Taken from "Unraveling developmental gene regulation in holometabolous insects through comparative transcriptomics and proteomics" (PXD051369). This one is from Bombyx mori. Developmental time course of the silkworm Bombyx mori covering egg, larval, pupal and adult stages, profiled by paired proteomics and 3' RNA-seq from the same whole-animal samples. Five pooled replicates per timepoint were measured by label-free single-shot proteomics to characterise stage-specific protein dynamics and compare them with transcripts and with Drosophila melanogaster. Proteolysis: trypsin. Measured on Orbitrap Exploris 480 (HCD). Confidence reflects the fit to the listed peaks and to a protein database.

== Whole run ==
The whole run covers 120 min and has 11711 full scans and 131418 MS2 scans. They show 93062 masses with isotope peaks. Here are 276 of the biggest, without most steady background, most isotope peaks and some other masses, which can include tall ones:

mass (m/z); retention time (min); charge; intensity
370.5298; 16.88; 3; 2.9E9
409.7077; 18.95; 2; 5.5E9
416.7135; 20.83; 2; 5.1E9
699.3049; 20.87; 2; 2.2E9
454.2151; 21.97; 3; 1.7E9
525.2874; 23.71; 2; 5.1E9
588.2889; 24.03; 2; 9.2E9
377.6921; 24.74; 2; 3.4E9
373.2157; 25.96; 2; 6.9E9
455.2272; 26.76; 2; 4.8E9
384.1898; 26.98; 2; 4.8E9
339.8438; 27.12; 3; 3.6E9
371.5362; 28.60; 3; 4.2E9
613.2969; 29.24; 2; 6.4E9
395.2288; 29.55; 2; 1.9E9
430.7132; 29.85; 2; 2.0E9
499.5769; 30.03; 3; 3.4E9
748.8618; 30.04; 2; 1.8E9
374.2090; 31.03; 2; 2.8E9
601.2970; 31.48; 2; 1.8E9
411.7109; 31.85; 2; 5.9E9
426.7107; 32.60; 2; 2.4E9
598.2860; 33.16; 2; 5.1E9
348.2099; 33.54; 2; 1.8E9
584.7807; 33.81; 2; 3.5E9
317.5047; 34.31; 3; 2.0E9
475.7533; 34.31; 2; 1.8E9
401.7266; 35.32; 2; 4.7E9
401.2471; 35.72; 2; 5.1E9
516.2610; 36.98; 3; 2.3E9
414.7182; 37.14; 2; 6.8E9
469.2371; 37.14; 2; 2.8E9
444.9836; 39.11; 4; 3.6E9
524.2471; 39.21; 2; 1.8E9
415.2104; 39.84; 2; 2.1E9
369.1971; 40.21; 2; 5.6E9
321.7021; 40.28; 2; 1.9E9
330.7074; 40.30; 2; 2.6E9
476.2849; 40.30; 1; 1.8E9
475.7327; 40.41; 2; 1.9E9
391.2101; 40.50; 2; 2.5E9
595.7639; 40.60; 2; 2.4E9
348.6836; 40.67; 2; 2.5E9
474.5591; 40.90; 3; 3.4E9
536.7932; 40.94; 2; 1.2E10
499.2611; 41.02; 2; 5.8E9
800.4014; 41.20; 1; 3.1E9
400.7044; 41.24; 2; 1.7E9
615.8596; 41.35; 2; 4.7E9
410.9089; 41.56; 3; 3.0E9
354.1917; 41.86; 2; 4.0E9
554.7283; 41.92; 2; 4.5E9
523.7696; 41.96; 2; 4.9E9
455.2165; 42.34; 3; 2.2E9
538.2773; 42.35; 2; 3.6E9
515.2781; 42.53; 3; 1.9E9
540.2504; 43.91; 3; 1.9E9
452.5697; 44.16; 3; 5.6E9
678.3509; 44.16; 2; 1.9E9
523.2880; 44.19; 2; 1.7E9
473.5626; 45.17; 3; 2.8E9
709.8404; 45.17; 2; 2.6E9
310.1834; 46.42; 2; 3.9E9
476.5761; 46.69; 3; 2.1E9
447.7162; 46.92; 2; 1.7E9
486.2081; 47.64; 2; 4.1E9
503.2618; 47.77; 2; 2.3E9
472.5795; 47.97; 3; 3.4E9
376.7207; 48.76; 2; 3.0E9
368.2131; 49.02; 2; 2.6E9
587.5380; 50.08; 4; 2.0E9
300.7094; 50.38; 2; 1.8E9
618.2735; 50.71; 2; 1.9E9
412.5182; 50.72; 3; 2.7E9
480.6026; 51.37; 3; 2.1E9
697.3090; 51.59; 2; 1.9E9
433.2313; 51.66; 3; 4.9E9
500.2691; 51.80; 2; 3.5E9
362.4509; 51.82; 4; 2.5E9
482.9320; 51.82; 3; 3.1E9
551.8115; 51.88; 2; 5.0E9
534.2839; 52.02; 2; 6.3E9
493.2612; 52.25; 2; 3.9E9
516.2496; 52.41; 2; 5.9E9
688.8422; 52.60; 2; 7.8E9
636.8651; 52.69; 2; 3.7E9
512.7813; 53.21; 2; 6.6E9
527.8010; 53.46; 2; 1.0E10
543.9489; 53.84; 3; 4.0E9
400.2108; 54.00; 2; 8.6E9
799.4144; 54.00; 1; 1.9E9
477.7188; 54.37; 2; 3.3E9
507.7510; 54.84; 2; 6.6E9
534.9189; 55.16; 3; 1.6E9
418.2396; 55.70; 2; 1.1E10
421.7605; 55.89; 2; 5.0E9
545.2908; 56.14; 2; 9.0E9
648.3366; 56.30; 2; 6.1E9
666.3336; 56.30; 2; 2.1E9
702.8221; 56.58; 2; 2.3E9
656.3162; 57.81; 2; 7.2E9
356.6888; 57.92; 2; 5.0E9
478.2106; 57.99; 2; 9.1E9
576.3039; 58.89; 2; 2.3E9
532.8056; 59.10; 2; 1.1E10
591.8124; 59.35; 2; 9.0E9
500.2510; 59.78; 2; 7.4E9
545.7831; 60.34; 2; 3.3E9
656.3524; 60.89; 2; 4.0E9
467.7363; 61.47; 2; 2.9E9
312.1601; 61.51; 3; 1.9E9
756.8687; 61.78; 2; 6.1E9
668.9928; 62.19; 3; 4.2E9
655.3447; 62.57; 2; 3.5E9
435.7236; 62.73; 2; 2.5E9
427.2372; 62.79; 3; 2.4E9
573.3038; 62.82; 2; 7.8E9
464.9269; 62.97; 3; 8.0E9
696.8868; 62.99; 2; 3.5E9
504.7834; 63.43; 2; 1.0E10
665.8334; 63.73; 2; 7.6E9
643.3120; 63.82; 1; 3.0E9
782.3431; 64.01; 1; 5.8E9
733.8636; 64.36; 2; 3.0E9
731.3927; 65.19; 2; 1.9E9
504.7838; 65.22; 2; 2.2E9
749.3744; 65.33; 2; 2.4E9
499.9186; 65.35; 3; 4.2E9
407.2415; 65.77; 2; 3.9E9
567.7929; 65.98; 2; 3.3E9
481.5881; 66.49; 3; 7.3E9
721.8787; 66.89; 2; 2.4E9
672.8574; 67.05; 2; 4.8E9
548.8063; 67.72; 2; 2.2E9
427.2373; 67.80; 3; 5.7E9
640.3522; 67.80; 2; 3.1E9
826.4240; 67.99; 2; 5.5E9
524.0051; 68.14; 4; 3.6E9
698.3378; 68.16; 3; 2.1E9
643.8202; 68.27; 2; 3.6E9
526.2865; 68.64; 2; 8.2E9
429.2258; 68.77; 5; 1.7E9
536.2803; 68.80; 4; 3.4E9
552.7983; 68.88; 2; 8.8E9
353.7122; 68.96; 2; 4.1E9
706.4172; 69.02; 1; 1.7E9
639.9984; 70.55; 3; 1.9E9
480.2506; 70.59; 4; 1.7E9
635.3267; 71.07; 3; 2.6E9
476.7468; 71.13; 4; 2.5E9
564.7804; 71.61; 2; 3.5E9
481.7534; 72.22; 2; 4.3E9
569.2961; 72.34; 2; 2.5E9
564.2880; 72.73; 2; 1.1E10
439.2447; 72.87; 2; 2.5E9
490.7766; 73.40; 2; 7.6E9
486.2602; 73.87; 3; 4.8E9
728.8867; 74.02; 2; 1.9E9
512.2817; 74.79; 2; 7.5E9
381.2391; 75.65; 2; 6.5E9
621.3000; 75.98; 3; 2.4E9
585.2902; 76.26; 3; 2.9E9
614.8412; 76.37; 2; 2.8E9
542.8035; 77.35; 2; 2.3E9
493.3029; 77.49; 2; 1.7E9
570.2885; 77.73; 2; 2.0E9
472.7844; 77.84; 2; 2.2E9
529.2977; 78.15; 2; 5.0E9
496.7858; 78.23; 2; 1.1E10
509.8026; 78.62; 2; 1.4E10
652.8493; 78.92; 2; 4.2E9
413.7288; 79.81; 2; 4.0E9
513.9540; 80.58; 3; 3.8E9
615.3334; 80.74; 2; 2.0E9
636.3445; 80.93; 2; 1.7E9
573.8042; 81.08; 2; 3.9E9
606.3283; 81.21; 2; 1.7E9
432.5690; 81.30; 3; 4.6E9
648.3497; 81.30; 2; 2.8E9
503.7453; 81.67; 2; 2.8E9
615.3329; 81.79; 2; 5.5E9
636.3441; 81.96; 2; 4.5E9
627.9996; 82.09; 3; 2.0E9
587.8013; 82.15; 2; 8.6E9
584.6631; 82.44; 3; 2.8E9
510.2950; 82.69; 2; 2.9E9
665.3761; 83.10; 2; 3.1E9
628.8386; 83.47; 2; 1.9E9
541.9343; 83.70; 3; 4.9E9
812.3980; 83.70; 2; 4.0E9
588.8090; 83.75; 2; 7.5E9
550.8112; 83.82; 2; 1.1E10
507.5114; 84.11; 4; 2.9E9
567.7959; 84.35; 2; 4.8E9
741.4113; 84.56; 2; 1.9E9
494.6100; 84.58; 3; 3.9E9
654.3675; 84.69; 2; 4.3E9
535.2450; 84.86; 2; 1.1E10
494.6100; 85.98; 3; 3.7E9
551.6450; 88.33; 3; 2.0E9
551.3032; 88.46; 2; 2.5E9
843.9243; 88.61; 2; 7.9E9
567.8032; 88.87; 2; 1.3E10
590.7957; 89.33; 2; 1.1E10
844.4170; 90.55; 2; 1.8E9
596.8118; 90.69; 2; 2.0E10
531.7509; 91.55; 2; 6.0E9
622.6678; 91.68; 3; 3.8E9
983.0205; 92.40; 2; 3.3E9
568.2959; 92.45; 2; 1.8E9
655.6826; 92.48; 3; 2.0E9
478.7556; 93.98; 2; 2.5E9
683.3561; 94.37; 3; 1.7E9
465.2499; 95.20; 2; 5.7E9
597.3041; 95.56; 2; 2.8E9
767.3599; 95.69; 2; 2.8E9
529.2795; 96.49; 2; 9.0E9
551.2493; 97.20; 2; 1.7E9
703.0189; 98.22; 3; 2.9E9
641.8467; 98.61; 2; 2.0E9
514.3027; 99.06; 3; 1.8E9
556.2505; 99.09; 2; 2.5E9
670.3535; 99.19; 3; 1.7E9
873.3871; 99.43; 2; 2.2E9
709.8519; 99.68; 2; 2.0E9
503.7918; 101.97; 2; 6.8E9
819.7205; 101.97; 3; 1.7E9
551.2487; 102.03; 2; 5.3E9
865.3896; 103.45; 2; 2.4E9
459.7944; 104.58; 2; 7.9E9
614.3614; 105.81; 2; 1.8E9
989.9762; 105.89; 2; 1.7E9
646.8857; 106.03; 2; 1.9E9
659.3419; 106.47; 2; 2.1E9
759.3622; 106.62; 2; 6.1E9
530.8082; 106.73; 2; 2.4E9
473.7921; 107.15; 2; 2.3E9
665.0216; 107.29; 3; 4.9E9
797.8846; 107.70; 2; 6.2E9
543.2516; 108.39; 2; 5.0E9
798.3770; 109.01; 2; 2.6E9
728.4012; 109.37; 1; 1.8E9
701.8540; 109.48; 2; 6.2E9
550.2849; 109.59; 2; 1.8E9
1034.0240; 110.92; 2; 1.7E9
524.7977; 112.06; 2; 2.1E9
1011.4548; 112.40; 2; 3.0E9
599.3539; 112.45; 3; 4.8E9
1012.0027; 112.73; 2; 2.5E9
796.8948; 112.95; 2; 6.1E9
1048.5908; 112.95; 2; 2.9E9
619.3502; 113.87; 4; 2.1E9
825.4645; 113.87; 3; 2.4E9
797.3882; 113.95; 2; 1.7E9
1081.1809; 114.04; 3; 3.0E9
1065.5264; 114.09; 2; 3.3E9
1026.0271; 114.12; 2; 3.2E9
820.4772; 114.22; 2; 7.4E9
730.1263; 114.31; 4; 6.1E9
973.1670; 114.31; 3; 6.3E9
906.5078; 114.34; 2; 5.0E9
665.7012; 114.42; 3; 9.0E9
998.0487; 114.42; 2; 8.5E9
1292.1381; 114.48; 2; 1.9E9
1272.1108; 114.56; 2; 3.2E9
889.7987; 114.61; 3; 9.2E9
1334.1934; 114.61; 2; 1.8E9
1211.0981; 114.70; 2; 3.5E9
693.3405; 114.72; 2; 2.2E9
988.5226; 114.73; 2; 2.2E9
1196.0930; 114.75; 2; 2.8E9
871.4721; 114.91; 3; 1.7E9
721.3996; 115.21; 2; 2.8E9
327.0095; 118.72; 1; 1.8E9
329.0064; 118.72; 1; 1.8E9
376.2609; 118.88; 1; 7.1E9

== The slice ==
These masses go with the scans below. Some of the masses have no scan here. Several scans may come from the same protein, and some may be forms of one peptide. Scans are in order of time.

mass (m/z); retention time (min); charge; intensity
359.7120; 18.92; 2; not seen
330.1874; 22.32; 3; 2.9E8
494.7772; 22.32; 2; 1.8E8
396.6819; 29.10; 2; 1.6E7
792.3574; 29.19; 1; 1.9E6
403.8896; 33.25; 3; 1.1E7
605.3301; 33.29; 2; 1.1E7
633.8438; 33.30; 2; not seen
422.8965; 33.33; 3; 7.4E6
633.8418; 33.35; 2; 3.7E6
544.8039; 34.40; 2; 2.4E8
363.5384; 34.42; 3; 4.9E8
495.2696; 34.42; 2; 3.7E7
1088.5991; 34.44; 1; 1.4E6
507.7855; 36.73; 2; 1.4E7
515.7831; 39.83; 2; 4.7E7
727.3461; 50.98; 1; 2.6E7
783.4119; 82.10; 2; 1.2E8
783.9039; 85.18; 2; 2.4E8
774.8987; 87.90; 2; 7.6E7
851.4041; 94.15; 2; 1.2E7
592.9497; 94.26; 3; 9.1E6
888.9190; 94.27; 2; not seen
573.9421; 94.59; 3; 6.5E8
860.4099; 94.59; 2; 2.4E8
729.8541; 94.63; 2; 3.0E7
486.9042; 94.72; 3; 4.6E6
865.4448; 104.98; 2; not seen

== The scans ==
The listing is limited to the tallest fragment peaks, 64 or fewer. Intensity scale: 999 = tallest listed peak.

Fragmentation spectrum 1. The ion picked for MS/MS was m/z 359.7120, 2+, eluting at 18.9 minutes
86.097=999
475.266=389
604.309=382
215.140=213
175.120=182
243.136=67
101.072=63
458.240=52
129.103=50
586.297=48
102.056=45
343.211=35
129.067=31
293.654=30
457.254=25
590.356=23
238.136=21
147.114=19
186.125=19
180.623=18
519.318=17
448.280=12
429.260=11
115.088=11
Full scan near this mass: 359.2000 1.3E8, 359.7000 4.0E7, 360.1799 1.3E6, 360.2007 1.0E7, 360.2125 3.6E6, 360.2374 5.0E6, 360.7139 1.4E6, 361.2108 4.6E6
Putative IDs:
* GAAASTIK - moderate
Explained peaks: {"imm L/I": 86.097, "a2": 101.072, "b2": 129.067, "y1-H2O": 129.103, "y1": 147.114, "internal-TI": 215.140, "y4": 448.280, "y5": 519.318, "y6": 590.356}

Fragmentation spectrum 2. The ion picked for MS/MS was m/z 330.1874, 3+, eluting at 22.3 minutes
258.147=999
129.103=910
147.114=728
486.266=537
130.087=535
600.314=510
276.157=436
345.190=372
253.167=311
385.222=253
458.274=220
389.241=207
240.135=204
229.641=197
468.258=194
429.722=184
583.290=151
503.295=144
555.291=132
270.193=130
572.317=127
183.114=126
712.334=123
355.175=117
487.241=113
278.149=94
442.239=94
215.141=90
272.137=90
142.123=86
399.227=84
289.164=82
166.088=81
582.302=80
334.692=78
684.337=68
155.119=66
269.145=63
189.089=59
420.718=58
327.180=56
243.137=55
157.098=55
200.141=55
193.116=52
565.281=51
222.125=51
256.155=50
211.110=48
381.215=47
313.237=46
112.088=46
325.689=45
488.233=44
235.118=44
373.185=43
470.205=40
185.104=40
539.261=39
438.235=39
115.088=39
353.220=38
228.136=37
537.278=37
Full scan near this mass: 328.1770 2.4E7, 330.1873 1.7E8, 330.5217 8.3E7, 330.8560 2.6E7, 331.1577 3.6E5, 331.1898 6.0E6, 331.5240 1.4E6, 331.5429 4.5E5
Putative IDs:
* IRDTNIEK - very strong
Explained peaks: {"imm R-NH3": 112.088, "y1-H2O": 129.103, "y1-NH3": 130.087, "y1": 147.114, "b3++": 193.116, "internal-NI-CO": 200.141, "internal-IE-CO": 215.141, "internal-NI": 228.136, "internal-IE": 243.137, "b2-NH3": 253.167, "y2-H2O": 258.147, "b2": 270.193, "internal-RD": 272.137, "y2": 276.157, "internal-RDT-H2O": 355.175, "internal-RDT": 373.185, "b3": 385.222, "y3": 389.241, "y7-NH3++": 429.722, "y7++": 438.235, "a4": 458.274, "b4-H2O": 468.258, "b4": 486.266, "a5": 572.317, "b5-H2O": 582.302, "b5-NH3": 583.290, "b5": 600.314}

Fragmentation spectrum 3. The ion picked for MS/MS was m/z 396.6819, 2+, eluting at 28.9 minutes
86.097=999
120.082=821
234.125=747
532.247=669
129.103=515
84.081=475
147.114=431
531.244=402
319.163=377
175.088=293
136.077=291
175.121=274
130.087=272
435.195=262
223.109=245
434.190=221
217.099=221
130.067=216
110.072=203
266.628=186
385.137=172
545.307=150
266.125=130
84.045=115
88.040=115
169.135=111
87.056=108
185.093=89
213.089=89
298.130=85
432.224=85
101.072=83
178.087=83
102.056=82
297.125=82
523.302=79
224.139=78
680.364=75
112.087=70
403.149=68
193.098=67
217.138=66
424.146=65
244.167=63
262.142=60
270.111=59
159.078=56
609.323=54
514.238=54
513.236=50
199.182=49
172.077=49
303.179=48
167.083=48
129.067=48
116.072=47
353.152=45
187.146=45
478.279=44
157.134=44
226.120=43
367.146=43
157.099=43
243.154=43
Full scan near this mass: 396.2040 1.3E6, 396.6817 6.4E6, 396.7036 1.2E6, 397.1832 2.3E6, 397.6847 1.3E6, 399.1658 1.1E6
Putative IDs:
* NFPDGDK - strong
Explained peaks: {"imm K-NH3": 84.081, "a1": 87.056, "imm D": 88.040, "imm F": 120.082, "y1-H2O": 129.103, "y1-NH3": 130.087, "y1": 147.114, "a2": 234.125, "y2": 262.142, "y5++": 266.125, "internal-PDG": 270.111, "y3": 319.163, "internal-PDGD": 385.137, "y4": 434.190, "y5-H2O": 513.236, "y5": 531.244}

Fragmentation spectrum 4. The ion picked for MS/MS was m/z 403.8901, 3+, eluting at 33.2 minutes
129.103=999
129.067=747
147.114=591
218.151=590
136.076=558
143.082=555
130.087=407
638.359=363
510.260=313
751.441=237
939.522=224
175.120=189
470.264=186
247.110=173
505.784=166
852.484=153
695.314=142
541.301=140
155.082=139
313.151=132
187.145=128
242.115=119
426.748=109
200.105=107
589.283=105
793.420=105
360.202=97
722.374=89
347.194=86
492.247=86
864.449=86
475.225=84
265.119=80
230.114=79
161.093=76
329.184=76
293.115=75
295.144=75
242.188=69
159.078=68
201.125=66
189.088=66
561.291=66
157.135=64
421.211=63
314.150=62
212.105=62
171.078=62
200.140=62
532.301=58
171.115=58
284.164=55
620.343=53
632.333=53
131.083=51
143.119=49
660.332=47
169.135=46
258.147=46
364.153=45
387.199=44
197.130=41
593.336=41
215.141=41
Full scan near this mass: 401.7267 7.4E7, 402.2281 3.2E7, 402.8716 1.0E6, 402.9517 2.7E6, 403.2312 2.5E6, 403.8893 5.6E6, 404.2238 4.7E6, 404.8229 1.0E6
Putative IDs:
* GAAASTIKYEAK - very strong
Explained peaks: {"b2": 129.067, "y1-H2O": 129.103, "y1-NH3": 130.087, "internal-AS-CO": 131.083, "imm Y": 136.076, "internal-AA": 143.082, "y1": 147.114, "internal-AS": 159.078, "internal-ST-CO": 161.093, "internal-ST-H2O": 171.078, "internal-TI-CO": 187.145, "internal-ST": 189.088, "internal-TI-H2O": 197.130, "b3": 200.105, "y2-H2O": 200.140, "y2-NH3": 201.125, "internal-AAS-H2O": 212.105, "internal-TI": 215.141, "y2": 218.151, "internal-AAS": 230.114, "internal-IK": 242.188, "internal-YE-CO": 265.119, "internal-YE": 293.115, "y3-H2O": 329.184, "y3": 347.194, "internal-YEA": 364.153, "internal-KYE": 421.211, "y7++": 426.748, "y8++": 470.264, "y4-H2O": 492.247, "y9++": 505.784, "y4": 510.260, "y10-H2O++": 532.301, "y10++": 541.301, "y5-H2O": 620.343, "y5": 638.359, "y6": 751.441, "y7": 852.484, "y8": 939.522}

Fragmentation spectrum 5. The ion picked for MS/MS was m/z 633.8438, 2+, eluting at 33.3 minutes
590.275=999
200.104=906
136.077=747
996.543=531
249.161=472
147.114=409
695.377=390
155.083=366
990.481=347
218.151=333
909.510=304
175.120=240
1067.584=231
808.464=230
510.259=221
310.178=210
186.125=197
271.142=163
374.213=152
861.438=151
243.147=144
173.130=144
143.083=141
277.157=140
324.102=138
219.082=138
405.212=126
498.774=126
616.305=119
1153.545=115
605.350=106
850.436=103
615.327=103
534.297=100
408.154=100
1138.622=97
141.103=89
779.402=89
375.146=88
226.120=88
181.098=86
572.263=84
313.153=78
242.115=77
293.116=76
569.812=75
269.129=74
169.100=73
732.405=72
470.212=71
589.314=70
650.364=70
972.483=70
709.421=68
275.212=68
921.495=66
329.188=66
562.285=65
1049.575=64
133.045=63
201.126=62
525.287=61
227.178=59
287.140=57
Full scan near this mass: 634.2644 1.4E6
Relative to scan 4, this peptide measures about 57.02 Da heavier. Recurring here: that scan's b3, y1, y2 and y4. Moved by the same mass, divided by the ion's charge: scan 4's y5 to 695.377, y6 to 808.464, y7 to 909.510, y8 to 996.543, y8++ to 498.774.
Putative IDs:
* GAAASTIK(+57.02)YEAK - strong
Explained peaks: {"imm Y": 136.077, "internal-AA": 143.083, "y1": 147.114, "b3": 200.104, "y2-NH3": 201.126, "y2": 218.151, "a4": 243.147, "b4": 271.142, "internal-YE": 293.116, "y3-H2O": 329.188, "y8++": 498.774, "y4": 510.259, "y9-H2O++": 525.287, "y9++": 534.297, "y10++": 569.812, "y5": 695.377, "y6": 808.464, "y7": 909.510, "y8": 996.543, "y9-H2O": 1049.575, "y9": 1067.584, "y10": 1138.622}

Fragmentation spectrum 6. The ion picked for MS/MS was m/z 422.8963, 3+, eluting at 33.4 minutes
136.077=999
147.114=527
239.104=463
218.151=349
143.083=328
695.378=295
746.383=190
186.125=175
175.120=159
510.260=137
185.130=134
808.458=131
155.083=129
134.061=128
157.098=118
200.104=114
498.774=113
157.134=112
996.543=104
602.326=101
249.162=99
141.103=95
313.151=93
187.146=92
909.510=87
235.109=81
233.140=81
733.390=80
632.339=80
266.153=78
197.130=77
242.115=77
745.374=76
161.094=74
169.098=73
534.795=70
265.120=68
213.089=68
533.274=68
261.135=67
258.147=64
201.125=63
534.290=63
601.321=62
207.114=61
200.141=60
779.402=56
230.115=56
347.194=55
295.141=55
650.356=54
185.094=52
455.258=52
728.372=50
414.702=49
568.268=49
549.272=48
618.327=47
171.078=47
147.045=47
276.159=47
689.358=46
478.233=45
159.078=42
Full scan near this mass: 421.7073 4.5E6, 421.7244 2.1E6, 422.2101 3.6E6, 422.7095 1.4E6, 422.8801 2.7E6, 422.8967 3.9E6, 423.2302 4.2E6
Same neutral mass as scan 5, in a different charge state and at about the same time. Shared peaks include scan 5's y2, y4, y5, y6, y7, y8, y8++ and y9++.
Putative IDs:
* GAAASTIK(+57.02)YEAK - strong
Explained peaks: {"imm Y": 136.077, "internal-AA": 143.083, "y1": 147.114, "internal-AS": 159.078, "b3": 200.104, "y2-H2O": 200.141, "y2-NH3": 201.125, "y2": 218.151, "internal-AAS": 230.115, "y3": 347.194, "y7++": 455.258, "internal-K(+57.02)YE": 478.233, "y8++": 498.774, "y4": 510.260, "y9++": 534.290, "y9++ 13C": 534.795, "internal-K(+57.02)YEA": 549.272, "y5": 695.378, "y6": 808.458, "y7": 909.510, "y8": 996.543}

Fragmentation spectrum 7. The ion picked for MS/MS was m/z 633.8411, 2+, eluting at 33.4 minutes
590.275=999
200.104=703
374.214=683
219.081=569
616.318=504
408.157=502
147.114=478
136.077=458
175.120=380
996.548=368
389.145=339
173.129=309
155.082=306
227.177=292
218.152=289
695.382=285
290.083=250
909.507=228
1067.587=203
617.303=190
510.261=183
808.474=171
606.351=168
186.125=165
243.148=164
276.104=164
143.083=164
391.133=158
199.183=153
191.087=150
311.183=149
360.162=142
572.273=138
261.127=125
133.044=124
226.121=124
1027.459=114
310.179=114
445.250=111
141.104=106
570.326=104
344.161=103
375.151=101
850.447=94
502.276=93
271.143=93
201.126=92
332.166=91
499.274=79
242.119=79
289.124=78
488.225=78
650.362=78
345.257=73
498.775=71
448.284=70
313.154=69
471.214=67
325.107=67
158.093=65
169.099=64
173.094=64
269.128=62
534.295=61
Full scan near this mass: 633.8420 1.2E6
Same neutral mass as scan 6, in a different charge state and at about the same time. Shared peaks include that scan's y2, y4, y5, y6, y7, y8, y8++ and y9++.
Putative IDs:
* GAAASTIK(+57.02)YEAK - strong
Explained peaks: {"imm Y": 136.077, "y1": 147.114, "b3": 200.104, "y2-NH3": 201.126, "y2": 218.152, "a4": 243.148, "b4": 271.143, "y8++": 498.775, "y8++ 13C": 499.274, "y4": 510.261, "y9++": 534.295, "y5": 695.382, "y6": 808.474, "y7": 909.507, "y8": 996.548, "y9": 1067.587}

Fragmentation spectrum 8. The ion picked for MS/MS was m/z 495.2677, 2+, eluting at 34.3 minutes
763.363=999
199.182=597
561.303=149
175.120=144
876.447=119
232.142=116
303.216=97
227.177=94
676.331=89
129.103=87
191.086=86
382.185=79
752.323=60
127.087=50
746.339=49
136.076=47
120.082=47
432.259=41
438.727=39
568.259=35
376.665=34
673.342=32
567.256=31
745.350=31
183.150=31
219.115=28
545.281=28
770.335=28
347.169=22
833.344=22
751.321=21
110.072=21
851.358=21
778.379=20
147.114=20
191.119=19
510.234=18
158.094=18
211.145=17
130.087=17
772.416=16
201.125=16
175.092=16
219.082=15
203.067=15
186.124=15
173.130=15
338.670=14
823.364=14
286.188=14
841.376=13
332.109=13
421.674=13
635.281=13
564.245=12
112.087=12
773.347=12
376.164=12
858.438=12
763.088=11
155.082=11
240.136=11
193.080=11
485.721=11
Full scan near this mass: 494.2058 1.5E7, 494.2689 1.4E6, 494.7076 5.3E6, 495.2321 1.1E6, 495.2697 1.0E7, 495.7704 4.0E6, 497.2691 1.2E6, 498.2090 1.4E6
Putative IDs:
* LISDEEKR - very strong
Explained peaks: {"imm R-NH3": 112.087, "y1-NH3": 158.094, "internal-IS-CO": 173.130, "y1": 175.120, "a2": 199.182, "internal-IS": 201.125, "internal-SD": 203.067, "b2": 227.177, "y2-NH3": 286.188, "y2": 303.216, "internal-SDE": 332.109, "y5++": 338.670, "y6++": 382.185, "y3": 432.259, "y7++": 438.727, "y4": 561.303, "y5": 676.331, "y6-H2O": 745.350, "y6-NH3": 746.339, "y6": 763.363, "y7-H2O": 858.438, "y7": 876.447}

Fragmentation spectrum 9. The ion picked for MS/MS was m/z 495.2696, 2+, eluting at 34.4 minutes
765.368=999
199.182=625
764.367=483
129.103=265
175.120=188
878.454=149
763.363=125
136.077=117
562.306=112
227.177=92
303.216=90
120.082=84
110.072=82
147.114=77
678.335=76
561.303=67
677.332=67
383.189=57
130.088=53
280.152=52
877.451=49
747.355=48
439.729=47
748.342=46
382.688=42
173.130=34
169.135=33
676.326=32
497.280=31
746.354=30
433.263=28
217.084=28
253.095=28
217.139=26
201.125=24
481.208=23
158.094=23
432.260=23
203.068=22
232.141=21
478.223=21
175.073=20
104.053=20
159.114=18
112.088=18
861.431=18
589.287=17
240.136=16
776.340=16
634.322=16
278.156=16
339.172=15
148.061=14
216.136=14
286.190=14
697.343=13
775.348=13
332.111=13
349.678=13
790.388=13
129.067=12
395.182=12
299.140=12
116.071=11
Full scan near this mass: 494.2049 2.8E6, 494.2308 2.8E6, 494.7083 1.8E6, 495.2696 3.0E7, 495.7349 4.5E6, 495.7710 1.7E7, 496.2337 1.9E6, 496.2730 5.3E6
The same precursor as scan 8 and at about the same time. Recurring here: that scan's b2, y1, y2, y3, y4, y5 and y6.
Putative IDs:
* LISDEEKR - very strong
Explained peaks: {"imm R-NH3": 112.088, "y1-NH3": 158.094, "y1": 175.120, "a2": 199.182, "b2": 227.177, "y2-NH3": 286.190, "y2": 303.216, "internal-SDE": 332.111, "y3": 432.260, "y4": 561.303, "y5": 676.326, "y6": 763.363}

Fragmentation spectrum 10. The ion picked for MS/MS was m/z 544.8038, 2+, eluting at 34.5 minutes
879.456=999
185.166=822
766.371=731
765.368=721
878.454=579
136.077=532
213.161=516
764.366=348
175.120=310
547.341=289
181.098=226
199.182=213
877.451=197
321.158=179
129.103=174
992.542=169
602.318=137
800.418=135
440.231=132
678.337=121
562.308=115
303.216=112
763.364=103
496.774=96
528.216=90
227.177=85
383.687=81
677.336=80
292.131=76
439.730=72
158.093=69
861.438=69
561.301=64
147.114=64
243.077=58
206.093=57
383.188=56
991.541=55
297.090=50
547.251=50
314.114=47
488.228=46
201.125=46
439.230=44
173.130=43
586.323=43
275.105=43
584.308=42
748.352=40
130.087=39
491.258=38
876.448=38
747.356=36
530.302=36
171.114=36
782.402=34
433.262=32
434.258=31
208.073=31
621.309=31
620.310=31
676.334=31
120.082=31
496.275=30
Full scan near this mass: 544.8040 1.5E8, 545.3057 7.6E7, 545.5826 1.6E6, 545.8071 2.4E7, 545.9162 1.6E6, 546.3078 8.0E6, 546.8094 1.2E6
Against scan 9, this peptide measures about 99.07 Da heavier. The two peak together, so the shorter may have broken off the longer in the ion source. Shared peaks include scan 9's y1, y2, y4, y5 and y6.
Putative IDs:
* VLISDEEKR - very strong
Explained peaks: {"y1-NH3": 158.093, "y1": 175.120, "a2": 185.166, "b2": 213.161, "y2": 303.216, "y4": 561.301, "y5": 676.334, "y6": 763.364, "y7": 876.448}

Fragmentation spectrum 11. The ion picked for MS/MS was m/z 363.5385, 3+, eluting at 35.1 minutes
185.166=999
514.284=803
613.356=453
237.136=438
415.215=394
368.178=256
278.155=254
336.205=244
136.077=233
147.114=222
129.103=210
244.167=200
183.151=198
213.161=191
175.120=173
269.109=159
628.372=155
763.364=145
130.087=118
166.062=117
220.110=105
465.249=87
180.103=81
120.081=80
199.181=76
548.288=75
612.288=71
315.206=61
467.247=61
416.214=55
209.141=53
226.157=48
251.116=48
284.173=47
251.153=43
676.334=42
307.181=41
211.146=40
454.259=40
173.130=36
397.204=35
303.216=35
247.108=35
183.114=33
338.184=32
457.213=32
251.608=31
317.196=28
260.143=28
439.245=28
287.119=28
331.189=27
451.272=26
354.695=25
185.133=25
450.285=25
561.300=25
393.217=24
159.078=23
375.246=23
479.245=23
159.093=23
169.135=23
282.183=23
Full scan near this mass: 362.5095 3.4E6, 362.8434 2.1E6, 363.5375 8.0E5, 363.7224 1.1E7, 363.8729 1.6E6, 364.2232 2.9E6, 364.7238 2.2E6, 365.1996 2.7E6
The same neutral mass as scan 10, in a different charge state. The peaks in common include that scan's b2, y1, y2, y4, y5 and y6.
Putative IDs:
* VLISDEEKR - very strong
Explained peaks: {"y1": 175.120, "a2": 185.166, "b2": 213.161, "y2": 303.216, "y4": 561.300, "y5": 676.334, "y6": 763.364}

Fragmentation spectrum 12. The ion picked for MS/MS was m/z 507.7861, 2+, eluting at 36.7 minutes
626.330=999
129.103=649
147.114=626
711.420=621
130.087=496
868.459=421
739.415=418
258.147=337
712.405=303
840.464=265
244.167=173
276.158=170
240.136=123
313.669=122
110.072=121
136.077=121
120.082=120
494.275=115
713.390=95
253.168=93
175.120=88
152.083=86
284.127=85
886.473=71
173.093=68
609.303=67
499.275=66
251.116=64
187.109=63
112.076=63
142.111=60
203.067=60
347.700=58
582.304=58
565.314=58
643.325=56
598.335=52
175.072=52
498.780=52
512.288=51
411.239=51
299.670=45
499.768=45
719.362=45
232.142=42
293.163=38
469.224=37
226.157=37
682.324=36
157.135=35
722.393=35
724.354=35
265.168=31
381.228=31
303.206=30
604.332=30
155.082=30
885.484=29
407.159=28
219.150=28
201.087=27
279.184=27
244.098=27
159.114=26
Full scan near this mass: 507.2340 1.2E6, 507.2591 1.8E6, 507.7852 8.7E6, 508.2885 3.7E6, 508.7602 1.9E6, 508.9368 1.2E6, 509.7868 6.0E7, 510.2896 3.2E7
Against scan 2, this peptide measures about 26.02 Da heavier. The peaks in common include that scan's y1 and y2. Shifted by that mass: scan 2's b3 to 411.239, b4 to 512.288, b5 to 626.330.
Putative IDs:
* (+26.02)-IRDTNIEK - strong
Explained peaks: {"y1-H2O": 129.103, "y1-NH3": 130.087, "y1": 147.114, "y2-H2O": 258.147, "y2": 276.158, "b2-NH3": 279.184, "b5++": 313.669, "b3": 411.239, "b4-H2O": 494.275, "precursor-H2O++": 498.780, "precursor-NH3++": 499.275, "b4": 512.288, "a5": 598.335, "y5": 604.332, "b5-NH3": 609.303, "b5": 626.330, "a6": 711.420, "y6": 719.362, "b6-NH3": 722.393, "b6": 739.415, "a7": 840.464, "b7": 868.459}

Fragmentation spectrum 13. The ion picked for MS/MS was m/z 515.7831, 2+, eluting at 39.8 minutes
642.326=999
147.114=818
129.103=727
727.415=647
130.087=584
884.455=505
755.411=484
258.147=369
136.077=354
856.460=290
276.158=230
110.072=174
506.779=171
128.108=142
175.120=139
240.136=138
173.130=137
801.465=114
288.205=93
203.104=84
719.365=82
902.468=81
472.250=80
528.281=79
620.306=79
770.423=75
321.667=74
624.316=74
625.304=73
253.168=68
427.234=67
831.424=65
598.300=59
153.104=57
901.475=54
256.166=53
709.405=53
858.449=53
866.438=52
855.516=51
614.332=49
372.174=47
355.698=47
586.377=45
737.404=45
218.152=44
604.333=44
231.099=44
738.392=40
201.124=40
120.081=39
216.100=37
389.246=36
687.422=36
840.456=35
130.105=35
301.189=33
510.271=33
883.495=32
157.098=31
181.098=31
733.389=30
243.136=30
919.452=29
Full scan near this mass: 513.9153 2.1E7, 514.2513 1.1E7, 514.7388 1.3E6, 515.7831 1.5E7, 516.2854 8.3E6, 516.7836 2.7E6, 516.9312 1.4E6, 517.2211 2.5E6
Against scan 2, the neutral mass is about 42.01 Da heavier. Recurring here: that scan's y1, y2 and y3. Shifted by that mass: scan 2's b3 to 427.234, b4 to 528.281, b5 to 642.326.
Putative IDs:
* (+42.01)-IRDTNIEK - strong
Explained peaks: {"a1": 128.108, "y1-H2O": 129.103, "y1-NH3": 130.087, "y1-H2O 13C": 130.105, "y1": 147.114, "internal-TN": 216.100, "internal-IE": 243.136, "y2-H2O": 258.147, "y2": 276.158, "b5++": 321.667, "y3": 389.246, "b3": 427.234, "precursor-H2O++": 506.779, "b4-H2O": 510.271, "b4": 528.281, "y5": 604.333, "a5": 614.332, "b5-H2O": 624.316, "b5-NH3": 625.304, "b5": 642.326, "y6": 719.365, "a6": 727.415, "b6-H2O": 737.404, "b6-NH3": 738.392, "b6": 755.411, "a7": 856.460, "b7-H2O": 866.438, "b7": 884.455}

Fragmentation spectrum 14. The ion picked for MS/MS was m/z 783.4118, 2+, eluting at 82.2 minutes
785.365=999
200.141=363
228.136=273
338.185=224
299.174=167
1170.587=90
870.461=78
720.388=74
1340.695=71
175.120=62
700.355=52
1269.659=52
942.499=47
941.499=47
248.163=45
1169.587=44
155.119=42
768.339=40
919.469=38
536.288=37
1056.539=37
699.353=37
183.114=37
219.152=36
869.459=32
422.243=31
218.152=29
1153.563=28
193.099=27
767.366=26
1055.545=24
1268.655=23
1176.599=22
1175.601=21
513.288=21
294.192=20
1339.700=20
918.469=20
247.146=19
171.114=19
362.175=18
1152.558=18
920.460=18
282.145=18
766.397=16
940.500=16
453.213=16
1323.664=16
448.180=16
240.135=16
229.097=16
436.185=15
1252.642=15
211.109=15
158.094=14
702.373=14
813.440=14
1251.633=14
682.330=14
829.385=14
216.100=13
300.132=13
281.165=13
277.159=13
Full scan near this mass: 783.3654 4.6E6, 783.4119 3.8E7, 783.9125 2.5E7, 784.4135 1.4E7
Putative IDs:
* NIAVNNAGLYNGFAK - very strong
Explained peaks: {"a2": 200.141, "b2-NH3": 211.109, "y2": 218.152, "b2": 228.136, "b3-H2O": 281.165, "b3-NH3": 282.145, "b3": 299.174, "internal-NNA": 300.132, "y4": 422.243, "y5": 536.288, "y6-NH3": 682.330, "y6": 699.353, "y8": 869.459, "y9": 940.500}

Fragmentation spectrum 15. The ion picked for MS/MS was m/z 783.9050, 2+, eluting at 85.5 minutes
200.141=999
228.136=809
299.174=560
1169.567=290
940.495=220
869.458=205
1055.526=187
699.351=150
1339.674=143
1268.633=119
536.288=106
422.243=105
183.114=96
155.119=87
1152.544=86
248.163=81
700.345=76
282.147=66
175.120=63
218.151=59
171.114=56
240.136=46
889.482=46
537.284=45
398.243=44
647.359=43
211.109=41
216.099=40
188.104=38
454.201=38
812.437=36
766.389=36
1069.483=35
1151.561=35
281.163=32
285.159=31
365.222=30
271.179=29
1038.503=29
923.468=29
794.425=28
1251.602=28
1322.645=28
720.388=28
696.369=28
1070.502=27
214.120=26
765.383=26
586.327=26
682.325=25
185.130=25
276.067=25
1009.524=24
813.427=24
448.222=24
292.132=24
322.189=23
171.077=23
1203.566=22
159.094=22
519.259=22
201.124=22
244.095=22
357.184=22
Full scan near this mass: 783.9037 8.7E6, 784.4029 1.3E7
Against scan 14, the neutral mass is about 0.99 Da heavier. Shared peaks include scan 14's b2, b3, y2, y4, y5, y6, y8 and y9.
Putative IDs:
* NIAVNN(+0.98)AGLYNGFAK - very strong
Explained peaks: {"internal-AV": 171.114, "internal-IA": 185.130, "a2": 200.141, "y2-NH3": 201.124, "b2-NH3": 211.109, "internal-VN": 214.120, "y2": 218.151, "b2": 228.136, "internal-N(+0.98)AG": 244.095, "a3": 271.179, "b3-H2O": 281.163, "b3-NH3": 282.147, "internal-AVN": 285.159, "b3": 299.174, "y3": 365.222, "b4": 398.243, "y4": 422.243, "internal-GLYN": 448.222, "y5-NH3": 519.259, "y5": 536.288, "y6-NH3": 682.325, "y6": 699.351, "y7": 812.437, "y8": 869.458, "y9-NH3": 923.468, "y9": 940.495, "y10-NH3": 1038.503, "y10": 1055.526, "y11-NH3": 1152.544, "y11": 1169.567, "y12-NH3": 1251.602, "y12": 1268.633, "y13-NH3": 1322.645, "y13": 1339.674}

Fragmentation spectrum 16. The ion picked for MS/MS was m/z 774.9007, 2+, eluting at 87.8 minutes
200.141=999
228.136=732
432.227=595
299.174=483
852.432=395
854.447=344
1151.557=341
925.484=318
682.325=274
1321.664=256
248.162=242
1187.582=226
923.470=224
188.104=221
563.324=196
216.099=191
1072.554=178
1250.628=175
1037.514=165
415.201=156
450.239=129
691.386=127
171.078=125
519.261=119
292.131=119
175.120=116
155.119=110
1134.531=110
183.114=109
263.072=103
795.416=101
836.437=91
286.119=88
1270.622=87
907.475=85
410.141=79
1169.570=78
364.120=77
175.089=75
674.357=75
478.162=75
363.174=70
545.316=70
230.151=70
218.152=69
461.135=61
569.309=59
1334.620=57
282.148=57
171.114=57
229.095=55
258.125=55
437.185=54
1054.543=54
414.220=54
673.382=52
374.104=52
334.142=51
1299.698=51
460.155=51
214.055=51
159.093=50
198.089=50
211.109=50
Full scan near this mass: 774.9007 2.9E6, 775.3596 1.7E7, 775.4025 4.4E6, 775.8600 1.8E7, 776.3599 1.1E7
Relative to scan 14, the neutral mass is about 17.02 Da lighter. Shared peaks include that scan's b2, b3 and y2. Shifted by that mass: scan 14's y5 to 519.261, y6 to 682.325, y8 to 852.432, y9 to 923.470.
Putative IDs:
* NIAVNNAGLYN(-17.03)GFAK - moderate
Explained peaks: {"internal-AV": 171.114, "a2": 200.141, "b2-NH3": 211.109, "y2": 218.152, "b2": 228.136, "internal-NN": 229.095, "b3-NH3": 282.148, "b3": 299.174, "y5": 519.261, "y6": 682.325, "y7": 795.416, "y8": 852.432, "y9": 923.470, "y10": 1037.514, "y11-NH3": 1134.531, "y11": 1151.557, "y12": 1250.628, "y13": 1321.664}

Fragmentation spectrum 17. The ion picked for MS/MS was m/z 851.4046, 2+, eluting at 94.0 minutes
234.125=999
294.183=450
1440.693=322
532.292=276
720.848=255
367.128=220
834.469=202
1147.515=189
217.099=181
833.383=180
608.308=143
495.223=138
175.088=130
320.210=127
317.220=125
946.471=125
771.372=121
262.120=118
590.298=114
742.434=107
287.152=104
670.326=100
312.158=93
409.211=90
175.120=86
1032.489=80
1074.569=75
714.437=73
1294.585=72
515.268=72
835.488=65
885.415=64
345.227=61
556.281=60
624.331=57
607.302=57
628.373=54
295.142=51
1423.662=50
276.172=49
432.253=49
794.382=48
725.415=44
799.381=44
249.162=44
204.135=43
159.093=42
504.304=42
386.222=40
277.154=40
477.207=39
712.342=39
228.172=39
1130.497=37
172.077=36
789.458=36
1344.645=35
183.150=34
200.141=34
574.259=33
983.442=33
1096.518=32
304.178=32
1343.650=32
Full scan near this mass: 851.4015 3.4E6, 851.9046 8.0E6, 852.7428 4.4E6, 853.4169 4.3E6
Putative IDs:
* NFPD(-18.01)GDKLYNFDFK - weak
* NFPDGD(-18.01)KLYNFDFK - weak
Positional isomers that this scan does not fully resolve.
Explained peaks under the best match: {"a2": 234.125, "b2": 262.120, "y2-H2O": 276.172, "y2-NH3": 277.154, "y2": 294.183, "internal-PD(-18.01)GD": 367.128, "y3": 409.211, "internal-PD(-18.01)GDK": 495.223, "y4": 556.281, "internal-PD(-18.01)GDKL": 608.308, "y5": 670.326, "y12-NH3++": 712.342, "y12++": 720.848, "y13++": 794.382, "y6": 833.383, "y7": 946.471, "b9": 1032.489, "y8": 1074.569, "y11": 1343.650, "y11 13C": 1344.645, "y12-NH3": 1423.662, "y12": 1440.693}

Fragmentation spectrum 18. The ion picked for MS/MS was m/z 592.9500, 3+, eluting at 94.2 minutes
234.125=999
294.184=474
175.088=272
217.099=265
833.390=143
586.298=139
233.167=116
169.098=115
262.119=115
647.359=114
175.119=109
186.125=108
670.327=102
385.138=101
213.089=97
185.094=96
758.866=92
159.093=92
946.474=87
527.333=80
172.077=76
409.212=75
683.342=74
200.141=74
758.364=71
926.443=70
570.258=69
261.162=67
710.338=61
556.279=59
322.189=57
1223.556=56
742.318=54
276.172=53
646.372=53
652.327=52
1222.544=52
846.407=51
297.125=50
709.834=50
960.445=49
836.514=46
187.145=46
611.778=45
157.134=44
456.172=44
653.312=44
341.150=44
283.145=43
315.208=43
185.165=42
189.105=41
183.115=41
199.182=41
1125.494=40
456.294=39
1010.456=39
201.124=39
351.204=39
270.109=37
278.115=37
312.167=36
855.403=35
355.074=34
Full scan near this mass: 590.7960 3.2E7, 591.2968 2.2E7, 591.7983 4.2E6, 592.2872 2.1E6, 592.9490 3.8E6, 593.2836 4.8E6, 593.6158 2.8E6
Putative IDs:
* NFPDGDK(+57.02)LYNFDFK - moderate
* NFPDGD(+57.02)KLYNFDFK - very weak
Positional isomers that this scan does not fully resolve.
Explained peaks under the best match: {"a2": 234.125, "b2": 262.119, "internal-PDG": 270.109, "y2-H2O": 276.172, "y2": 294.184, "internal-PDGD": 385.138, "y3": 409.212, "y4": 556.279, "internal-PDGDK(+57.02)": 570.258, "y10++": 652.327, "y5": 670.327, "internal-PDGDK(+57.02)L": 683.342, "y11++": 709.834, "y11++ 13C": 710.338, "y12++": 758.364, "y12++ 13C": 758.866, "y6": 833.390, "b8-H2O": 926.443, "y7": 946.474}

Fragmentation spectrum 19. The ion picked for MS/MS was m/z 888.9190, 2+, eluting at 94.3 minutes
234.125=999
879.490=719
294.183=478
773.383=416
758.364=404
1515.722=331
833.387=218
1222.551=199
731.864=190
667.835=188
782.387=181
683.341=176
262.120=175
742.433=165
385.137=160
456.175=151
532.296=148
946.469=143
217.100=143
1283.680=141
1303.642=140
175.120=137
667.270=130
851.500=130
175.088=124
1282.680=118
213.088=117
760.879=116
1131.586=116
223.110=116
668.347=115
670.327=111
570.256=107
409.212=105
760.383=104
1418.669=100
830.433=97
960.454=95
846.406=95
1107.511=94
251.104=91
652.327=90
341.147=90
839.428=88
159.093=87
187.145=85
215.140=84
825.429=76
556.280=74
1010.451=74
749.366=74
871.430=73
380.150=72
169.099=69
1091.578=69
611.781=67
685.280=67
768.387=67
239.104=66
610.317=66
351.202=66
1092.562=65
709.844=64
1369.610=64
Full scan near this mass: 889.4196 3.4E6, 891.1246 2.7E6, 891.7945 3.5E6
Relative to scan 3, this peptide measures about 984.47 Da heavier. Moved by the same mass, divided by the ion's charge: scan 3's y1 to 1131.586 (y8 here), y3 to 1303.642 (y10 here), y4 to 1418.669 (y11 here), y5 to 1515.722 (y12 here), y5++ to 758.364 (y12++ here).
Putative IDs:
* NFPDGDK(+57.02)LYNFDFK - moderate
Explained peaks: {"a2": 234.125, "b2": 262.120, "y2": 294.183, "internal-PDGD": 385.137, "y3": 409.212, "y4": 556.280, "internal-PDGDK(+57.02)": 570.256, "y10++": 652.327, "y5": 670.327, "internal-PDGDK(+57.02)L": 683.341, "y11++": 709.844, "y12-H2O++": 749.366, "y12++": 758.364, "y6": 833.387, "y7": 946.469, "b9": 1107.511, "y8": 1131.586, "y10": 1303.642, "y11": 1418.669, "y12": 1515.722}

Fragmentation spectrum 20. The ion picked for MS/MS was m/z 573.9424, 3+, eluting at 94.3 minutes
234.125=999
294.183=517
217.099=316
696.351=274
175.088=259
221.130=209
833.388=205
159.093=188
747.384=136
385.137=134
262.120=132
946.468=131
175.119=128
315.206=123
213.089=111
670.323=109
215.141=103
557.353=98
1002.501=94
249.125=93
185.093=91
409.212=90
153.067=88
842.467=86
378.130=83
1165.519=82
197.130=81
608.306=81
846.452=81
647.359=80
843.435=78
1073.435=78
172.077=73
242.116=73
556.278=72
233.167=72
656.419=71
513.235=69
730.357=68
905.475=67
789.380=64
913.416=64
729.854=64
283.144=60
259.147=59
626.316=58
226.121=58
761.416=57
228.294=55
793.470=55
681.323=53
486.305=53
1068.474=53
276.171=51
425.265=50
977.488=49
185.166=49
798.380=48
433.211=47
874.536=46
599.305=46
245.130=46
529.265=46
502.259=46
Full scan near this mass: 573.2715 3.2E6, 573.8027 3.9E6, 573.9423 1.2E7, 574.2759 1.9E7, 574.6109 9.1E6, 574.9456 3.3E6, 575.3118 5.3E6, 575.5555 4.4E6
Putative IDs:
* NFPDGDKLYNFDFK - very strong
Explained peaks: {"a2": 234.125, "b2": 262.120, "y2-H2O": 276.171, "y2": 294.183, "internal-PDGD": 385.137, "y3": 409.212, "internal-PDGDK": 513.235, "y4": 556.278, "internal-PDGDKL": 626.316, "y5": 670.323, "y11++": 681.323, "y12++": 729.854, "y12++ 13C": 730.357, "y6": 833.388, "y7": 946.468}

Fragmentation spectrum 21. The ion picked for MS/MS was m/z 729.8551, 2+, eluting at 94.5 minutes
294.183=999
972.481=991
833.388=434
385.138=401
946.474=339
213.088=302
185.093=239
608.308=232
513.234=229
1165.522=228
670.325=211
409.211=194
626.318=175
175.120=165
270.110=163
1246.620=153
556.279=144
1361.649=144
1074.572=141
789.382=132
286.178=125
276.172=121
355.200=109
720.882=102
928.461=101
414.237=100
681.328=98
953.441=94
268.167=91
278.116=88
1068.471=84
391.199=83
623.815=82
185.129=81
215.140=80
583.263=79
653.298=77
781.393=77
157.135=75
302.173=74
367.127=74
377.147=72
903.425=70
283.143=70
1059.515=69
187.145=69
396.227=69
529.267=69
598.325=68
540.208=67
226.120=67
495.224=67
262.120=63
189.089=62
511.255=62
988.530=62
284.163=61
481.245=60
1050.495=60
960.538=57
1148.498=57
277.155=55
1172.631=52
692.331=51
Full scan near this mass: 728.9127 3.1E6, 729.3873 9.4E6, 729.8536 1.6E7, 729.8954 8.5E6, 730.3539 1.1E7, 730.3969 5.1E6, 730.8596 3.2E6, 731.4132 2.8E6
Against scan 20, this peptide measures about 261.11 Da lighter. The two peak together, so the shorter may have broken off the longer in the ion source. Recurring here: scan 20's y2, y3, y4, y5, y6, y7 and y11++.
Putative IDs:
* PDGDKLYNFDFK - very strong
Explained peaks: {"a2": 185.093, "b2": 213.088, "internal-NF": 262.120, "b3": 270.110, "y2-H2O": 276.172, "y2-NH3": 277.155, "internal-YN": 278.116, "y2": 294.183, "b4-H2O": 367.127, "internal-NFD": 377.147, "b4": 385.138, "y3-H2O": 391.199, "y3": 409.211, "internal-GDKL": 414.237, "b5-H2O": 495.224, "b5": 513.234, "internal-YNFD": 540.208, "y4": 556.279, "b10++": 583.263, "a6": 598.325, "b6-H2O": 608.308, "y10++": 623.815, "b6": 626.318, "y5-NH3": 653.298, "y5": 670.325, "y11++": 681.328, "b7": 789.382, "y6": 833.388, "b8": 903.425, "y7-H2O": 928.461, "y7": 946.474, "b9": 1050.495, "y8": 1074.572, "b10-NH3": 1148.498, "b10": 1165.522, "y10": 1246.620, "y11": 1361.649}

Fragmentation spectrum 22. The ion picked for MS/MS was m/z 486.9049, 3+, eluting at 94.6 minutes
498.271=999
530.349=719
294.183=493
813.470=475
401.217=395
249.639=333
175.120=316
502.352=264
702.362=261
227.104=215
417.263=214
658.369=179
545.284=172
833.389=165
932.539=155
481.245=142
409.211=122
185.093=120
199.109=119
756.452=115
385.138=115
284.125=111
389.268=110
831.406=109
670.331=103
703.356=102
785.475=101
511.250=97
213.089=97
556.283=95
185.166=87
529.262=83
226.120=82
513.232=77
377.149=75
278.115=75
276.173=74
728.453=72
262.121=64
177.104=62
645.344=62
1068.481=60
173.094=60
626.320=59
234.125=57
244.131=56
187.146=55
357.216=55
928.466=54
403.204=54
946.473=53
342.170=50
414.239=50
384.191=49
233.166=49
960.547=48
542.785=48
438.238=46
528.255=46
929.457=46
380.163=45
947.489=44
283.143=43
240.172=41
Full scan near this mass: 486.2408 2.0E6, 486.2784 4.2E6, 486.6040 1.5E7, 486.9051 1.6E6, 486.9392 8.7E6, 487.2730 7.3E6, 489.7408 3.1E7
The same neutral mass as scan 21, at another charge and at about the same time. Shared peaks include that scan's b5, b6, y2, y3, y4, y5, y6 and y7.
Putative IDs:
* PDGDKLYNFDFK - very strong
Explained peaks: {"a2": 185.093, "b2": 213.089, "y2-H2O": 276.173, "y2": 294.183, "b4": 385.138, "y3": 409.211, "b5": 513.232, "y4": 556.283, "b6": 626.320, "y5": 670.331, "y6": 833.389, "y7-H2O": 928.466, "y7-NH3": 929.457, "y7": 946.473}

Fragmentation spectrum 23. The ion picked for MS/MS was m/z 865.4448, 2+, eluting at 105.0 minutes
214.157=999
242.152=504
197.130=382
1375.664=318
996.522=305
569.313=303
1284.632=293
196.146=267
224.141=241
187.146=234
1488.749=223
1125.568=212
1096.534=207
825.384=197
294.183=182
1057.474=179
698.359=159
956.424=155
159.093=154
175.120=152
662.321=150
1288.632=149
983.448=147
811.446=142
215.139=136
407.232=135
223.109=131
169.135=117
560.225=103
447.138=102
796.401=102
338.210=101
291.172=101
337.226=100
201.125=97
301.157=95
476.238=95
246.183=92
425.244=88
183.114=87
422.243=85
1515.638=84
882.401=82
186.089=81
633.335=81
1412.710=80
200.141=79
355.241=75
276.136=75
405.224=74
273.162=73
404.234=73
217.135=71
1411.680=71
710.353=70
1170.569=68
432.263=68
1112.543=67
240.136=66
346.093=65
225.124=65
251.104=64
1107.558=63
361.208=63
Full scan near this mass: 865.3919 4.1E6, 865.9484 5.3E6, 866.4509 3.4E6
Putative IDs:
* QIISYEGQLEFQFK - very strong
Explained peaks: {"internal-IS-H2O": 183.114, "internal-GQ": 186.089, "internal-IS": 201.125, "a2": 214.157, "internal-SY-CO": 223.109, "b2-H2O": 224.141, "b2-NH3": 225.124, "b2": 242.152, "internal-SY": 251.104, "internal-FQ": 276.136, "y2": 294.183, "b3-H2O": 337.226, "b3-NH3": 338.210, "b3": 355.241, "y3-H2O": 404.234, "y3": 422.243, "b4-NH3": 425.244, "y4": 569.313, "y5": 698.359, "y6": 811.446, "y8": 996.522, "y9-H2O": 1107.558, "y9": 1125.568, "y10": 1288.632, "y11": 1375.664, "y12": 1488.749}

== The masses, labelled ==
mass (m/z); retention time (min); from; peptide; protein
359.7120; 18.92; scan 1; GAAASTIK (uncertain); Apolipophorins (A0A8R2AKU9), if the peptide is right
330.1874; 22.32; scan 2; IRDTNIEK; Apolipophorins (A0A8R2AKU9)
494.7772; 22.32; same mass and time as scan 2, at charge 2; IRDTNIEK; Apolipophorins (A0A8R2AKU9)
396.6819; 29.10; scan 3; NFPDGDK; Apolipophorins (A0A8R2AKU9)
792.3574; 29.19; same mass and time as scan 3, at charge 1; NFPDGDK; Apolipophorins (A0A8R2AKU9)
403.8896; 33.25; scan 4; GAAASTIKYEAK; Apolipophorins (A0A8R2AKU9)
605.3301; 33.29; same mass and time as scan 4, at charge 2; GAAASTIKYEAK; Apolipophorins (A0A8R2AKU9)
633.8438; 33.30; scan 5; GAAASTIK(+57.02)YEAK; Apolipophorins (A0A8R2AKU9)
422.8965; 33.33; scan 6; GAAASTIK(+57.02)YEAK; Apolipophorins (A0A8R2AKU9)
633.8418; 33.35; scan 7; GAAASTIK(+57.02)YEAK; Apolipophorins (A0A8R2AKU9)
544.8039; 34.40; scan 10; VLISDEEKR; Apolipophorins (A0A8R2AKU9)
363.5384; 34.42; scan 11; VLISDEEKR; Apolipophorins (A0A8R2AKU9)
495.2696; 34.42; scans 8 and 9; LISDEEKR; Apolipophorins (A0A8R2AKU9)
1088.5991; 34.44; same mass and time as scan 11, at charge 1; VLISDEEKR; Apolipophorins (A0A8R2AKU9)
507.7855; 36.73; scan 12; (+26.02)-IRDTNIEK; Apolipophorins (A0A8R2AKU9)
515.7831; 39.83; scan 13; (+42.01)-IRDTNIEK; Apolipophorins (A0A8R2AKU9)
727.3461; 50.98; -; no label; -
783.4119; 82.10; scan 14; NIAVNNAGLYNGFAK; Apolipophorins (A0A8R2AKU9)
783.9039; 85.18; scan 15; NIAVNN(+0.98)AGLYNGFAK; Apolipophorins (A0A8R2AKU9)
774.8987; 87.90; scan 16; NIAVNNAGLYN(-17.03)GFAK (uncertain); Apolipophorins (A0A8R2AKU9), if the peptide is right
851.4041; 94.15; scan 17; NFPD(-18.01)GDKLYNFDFK (site uncertain); Apolipophorins (A0A8R2AKU9)
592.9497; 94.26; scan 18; NFPDGDK(+57.02)LYNFDFK (uncertain); Apolipophorins (A0A8R2AKU9), if the peptide is right
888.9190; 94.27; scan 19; NFPDGDK(+57.02)LYNFDFK (uncertain); Apolipophorins (A0A8R2AKU9), if the peptide is right
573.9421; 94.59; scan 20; NFPDGDKLYNFDFK; Apolipophorins (A0A8R2AKU9)
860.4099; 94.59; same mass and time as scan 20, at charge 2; NFPDGDKLYNFDFK; Apolipophorins (A0A8R2AKU9)
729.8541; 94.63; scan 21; PDGDKLYNFDFK; Apolipophorins (A0A8R2AKU9)
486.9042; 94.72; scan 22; PDGDKLYNFDFK; Apolipophorins (A0A8R2AKU9)
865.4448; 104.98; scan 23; QIISYEGQLEFQFK; Apolipophorins (A0A8R2AKU9)

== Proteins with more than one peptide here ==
- Scans 2, 3, 4, 5, 6, 7, 8, 9, 10, 11, 12, 13, 14, 15, 17, 20, 21, 22 and 23: 9 peptides of Apolipophorins (A0A8R2AKU9). These scans cover residues 1554-1611 and 1627-1640 of its 3314 residues. Scans 1, 16, 18 and 19 may belong here too.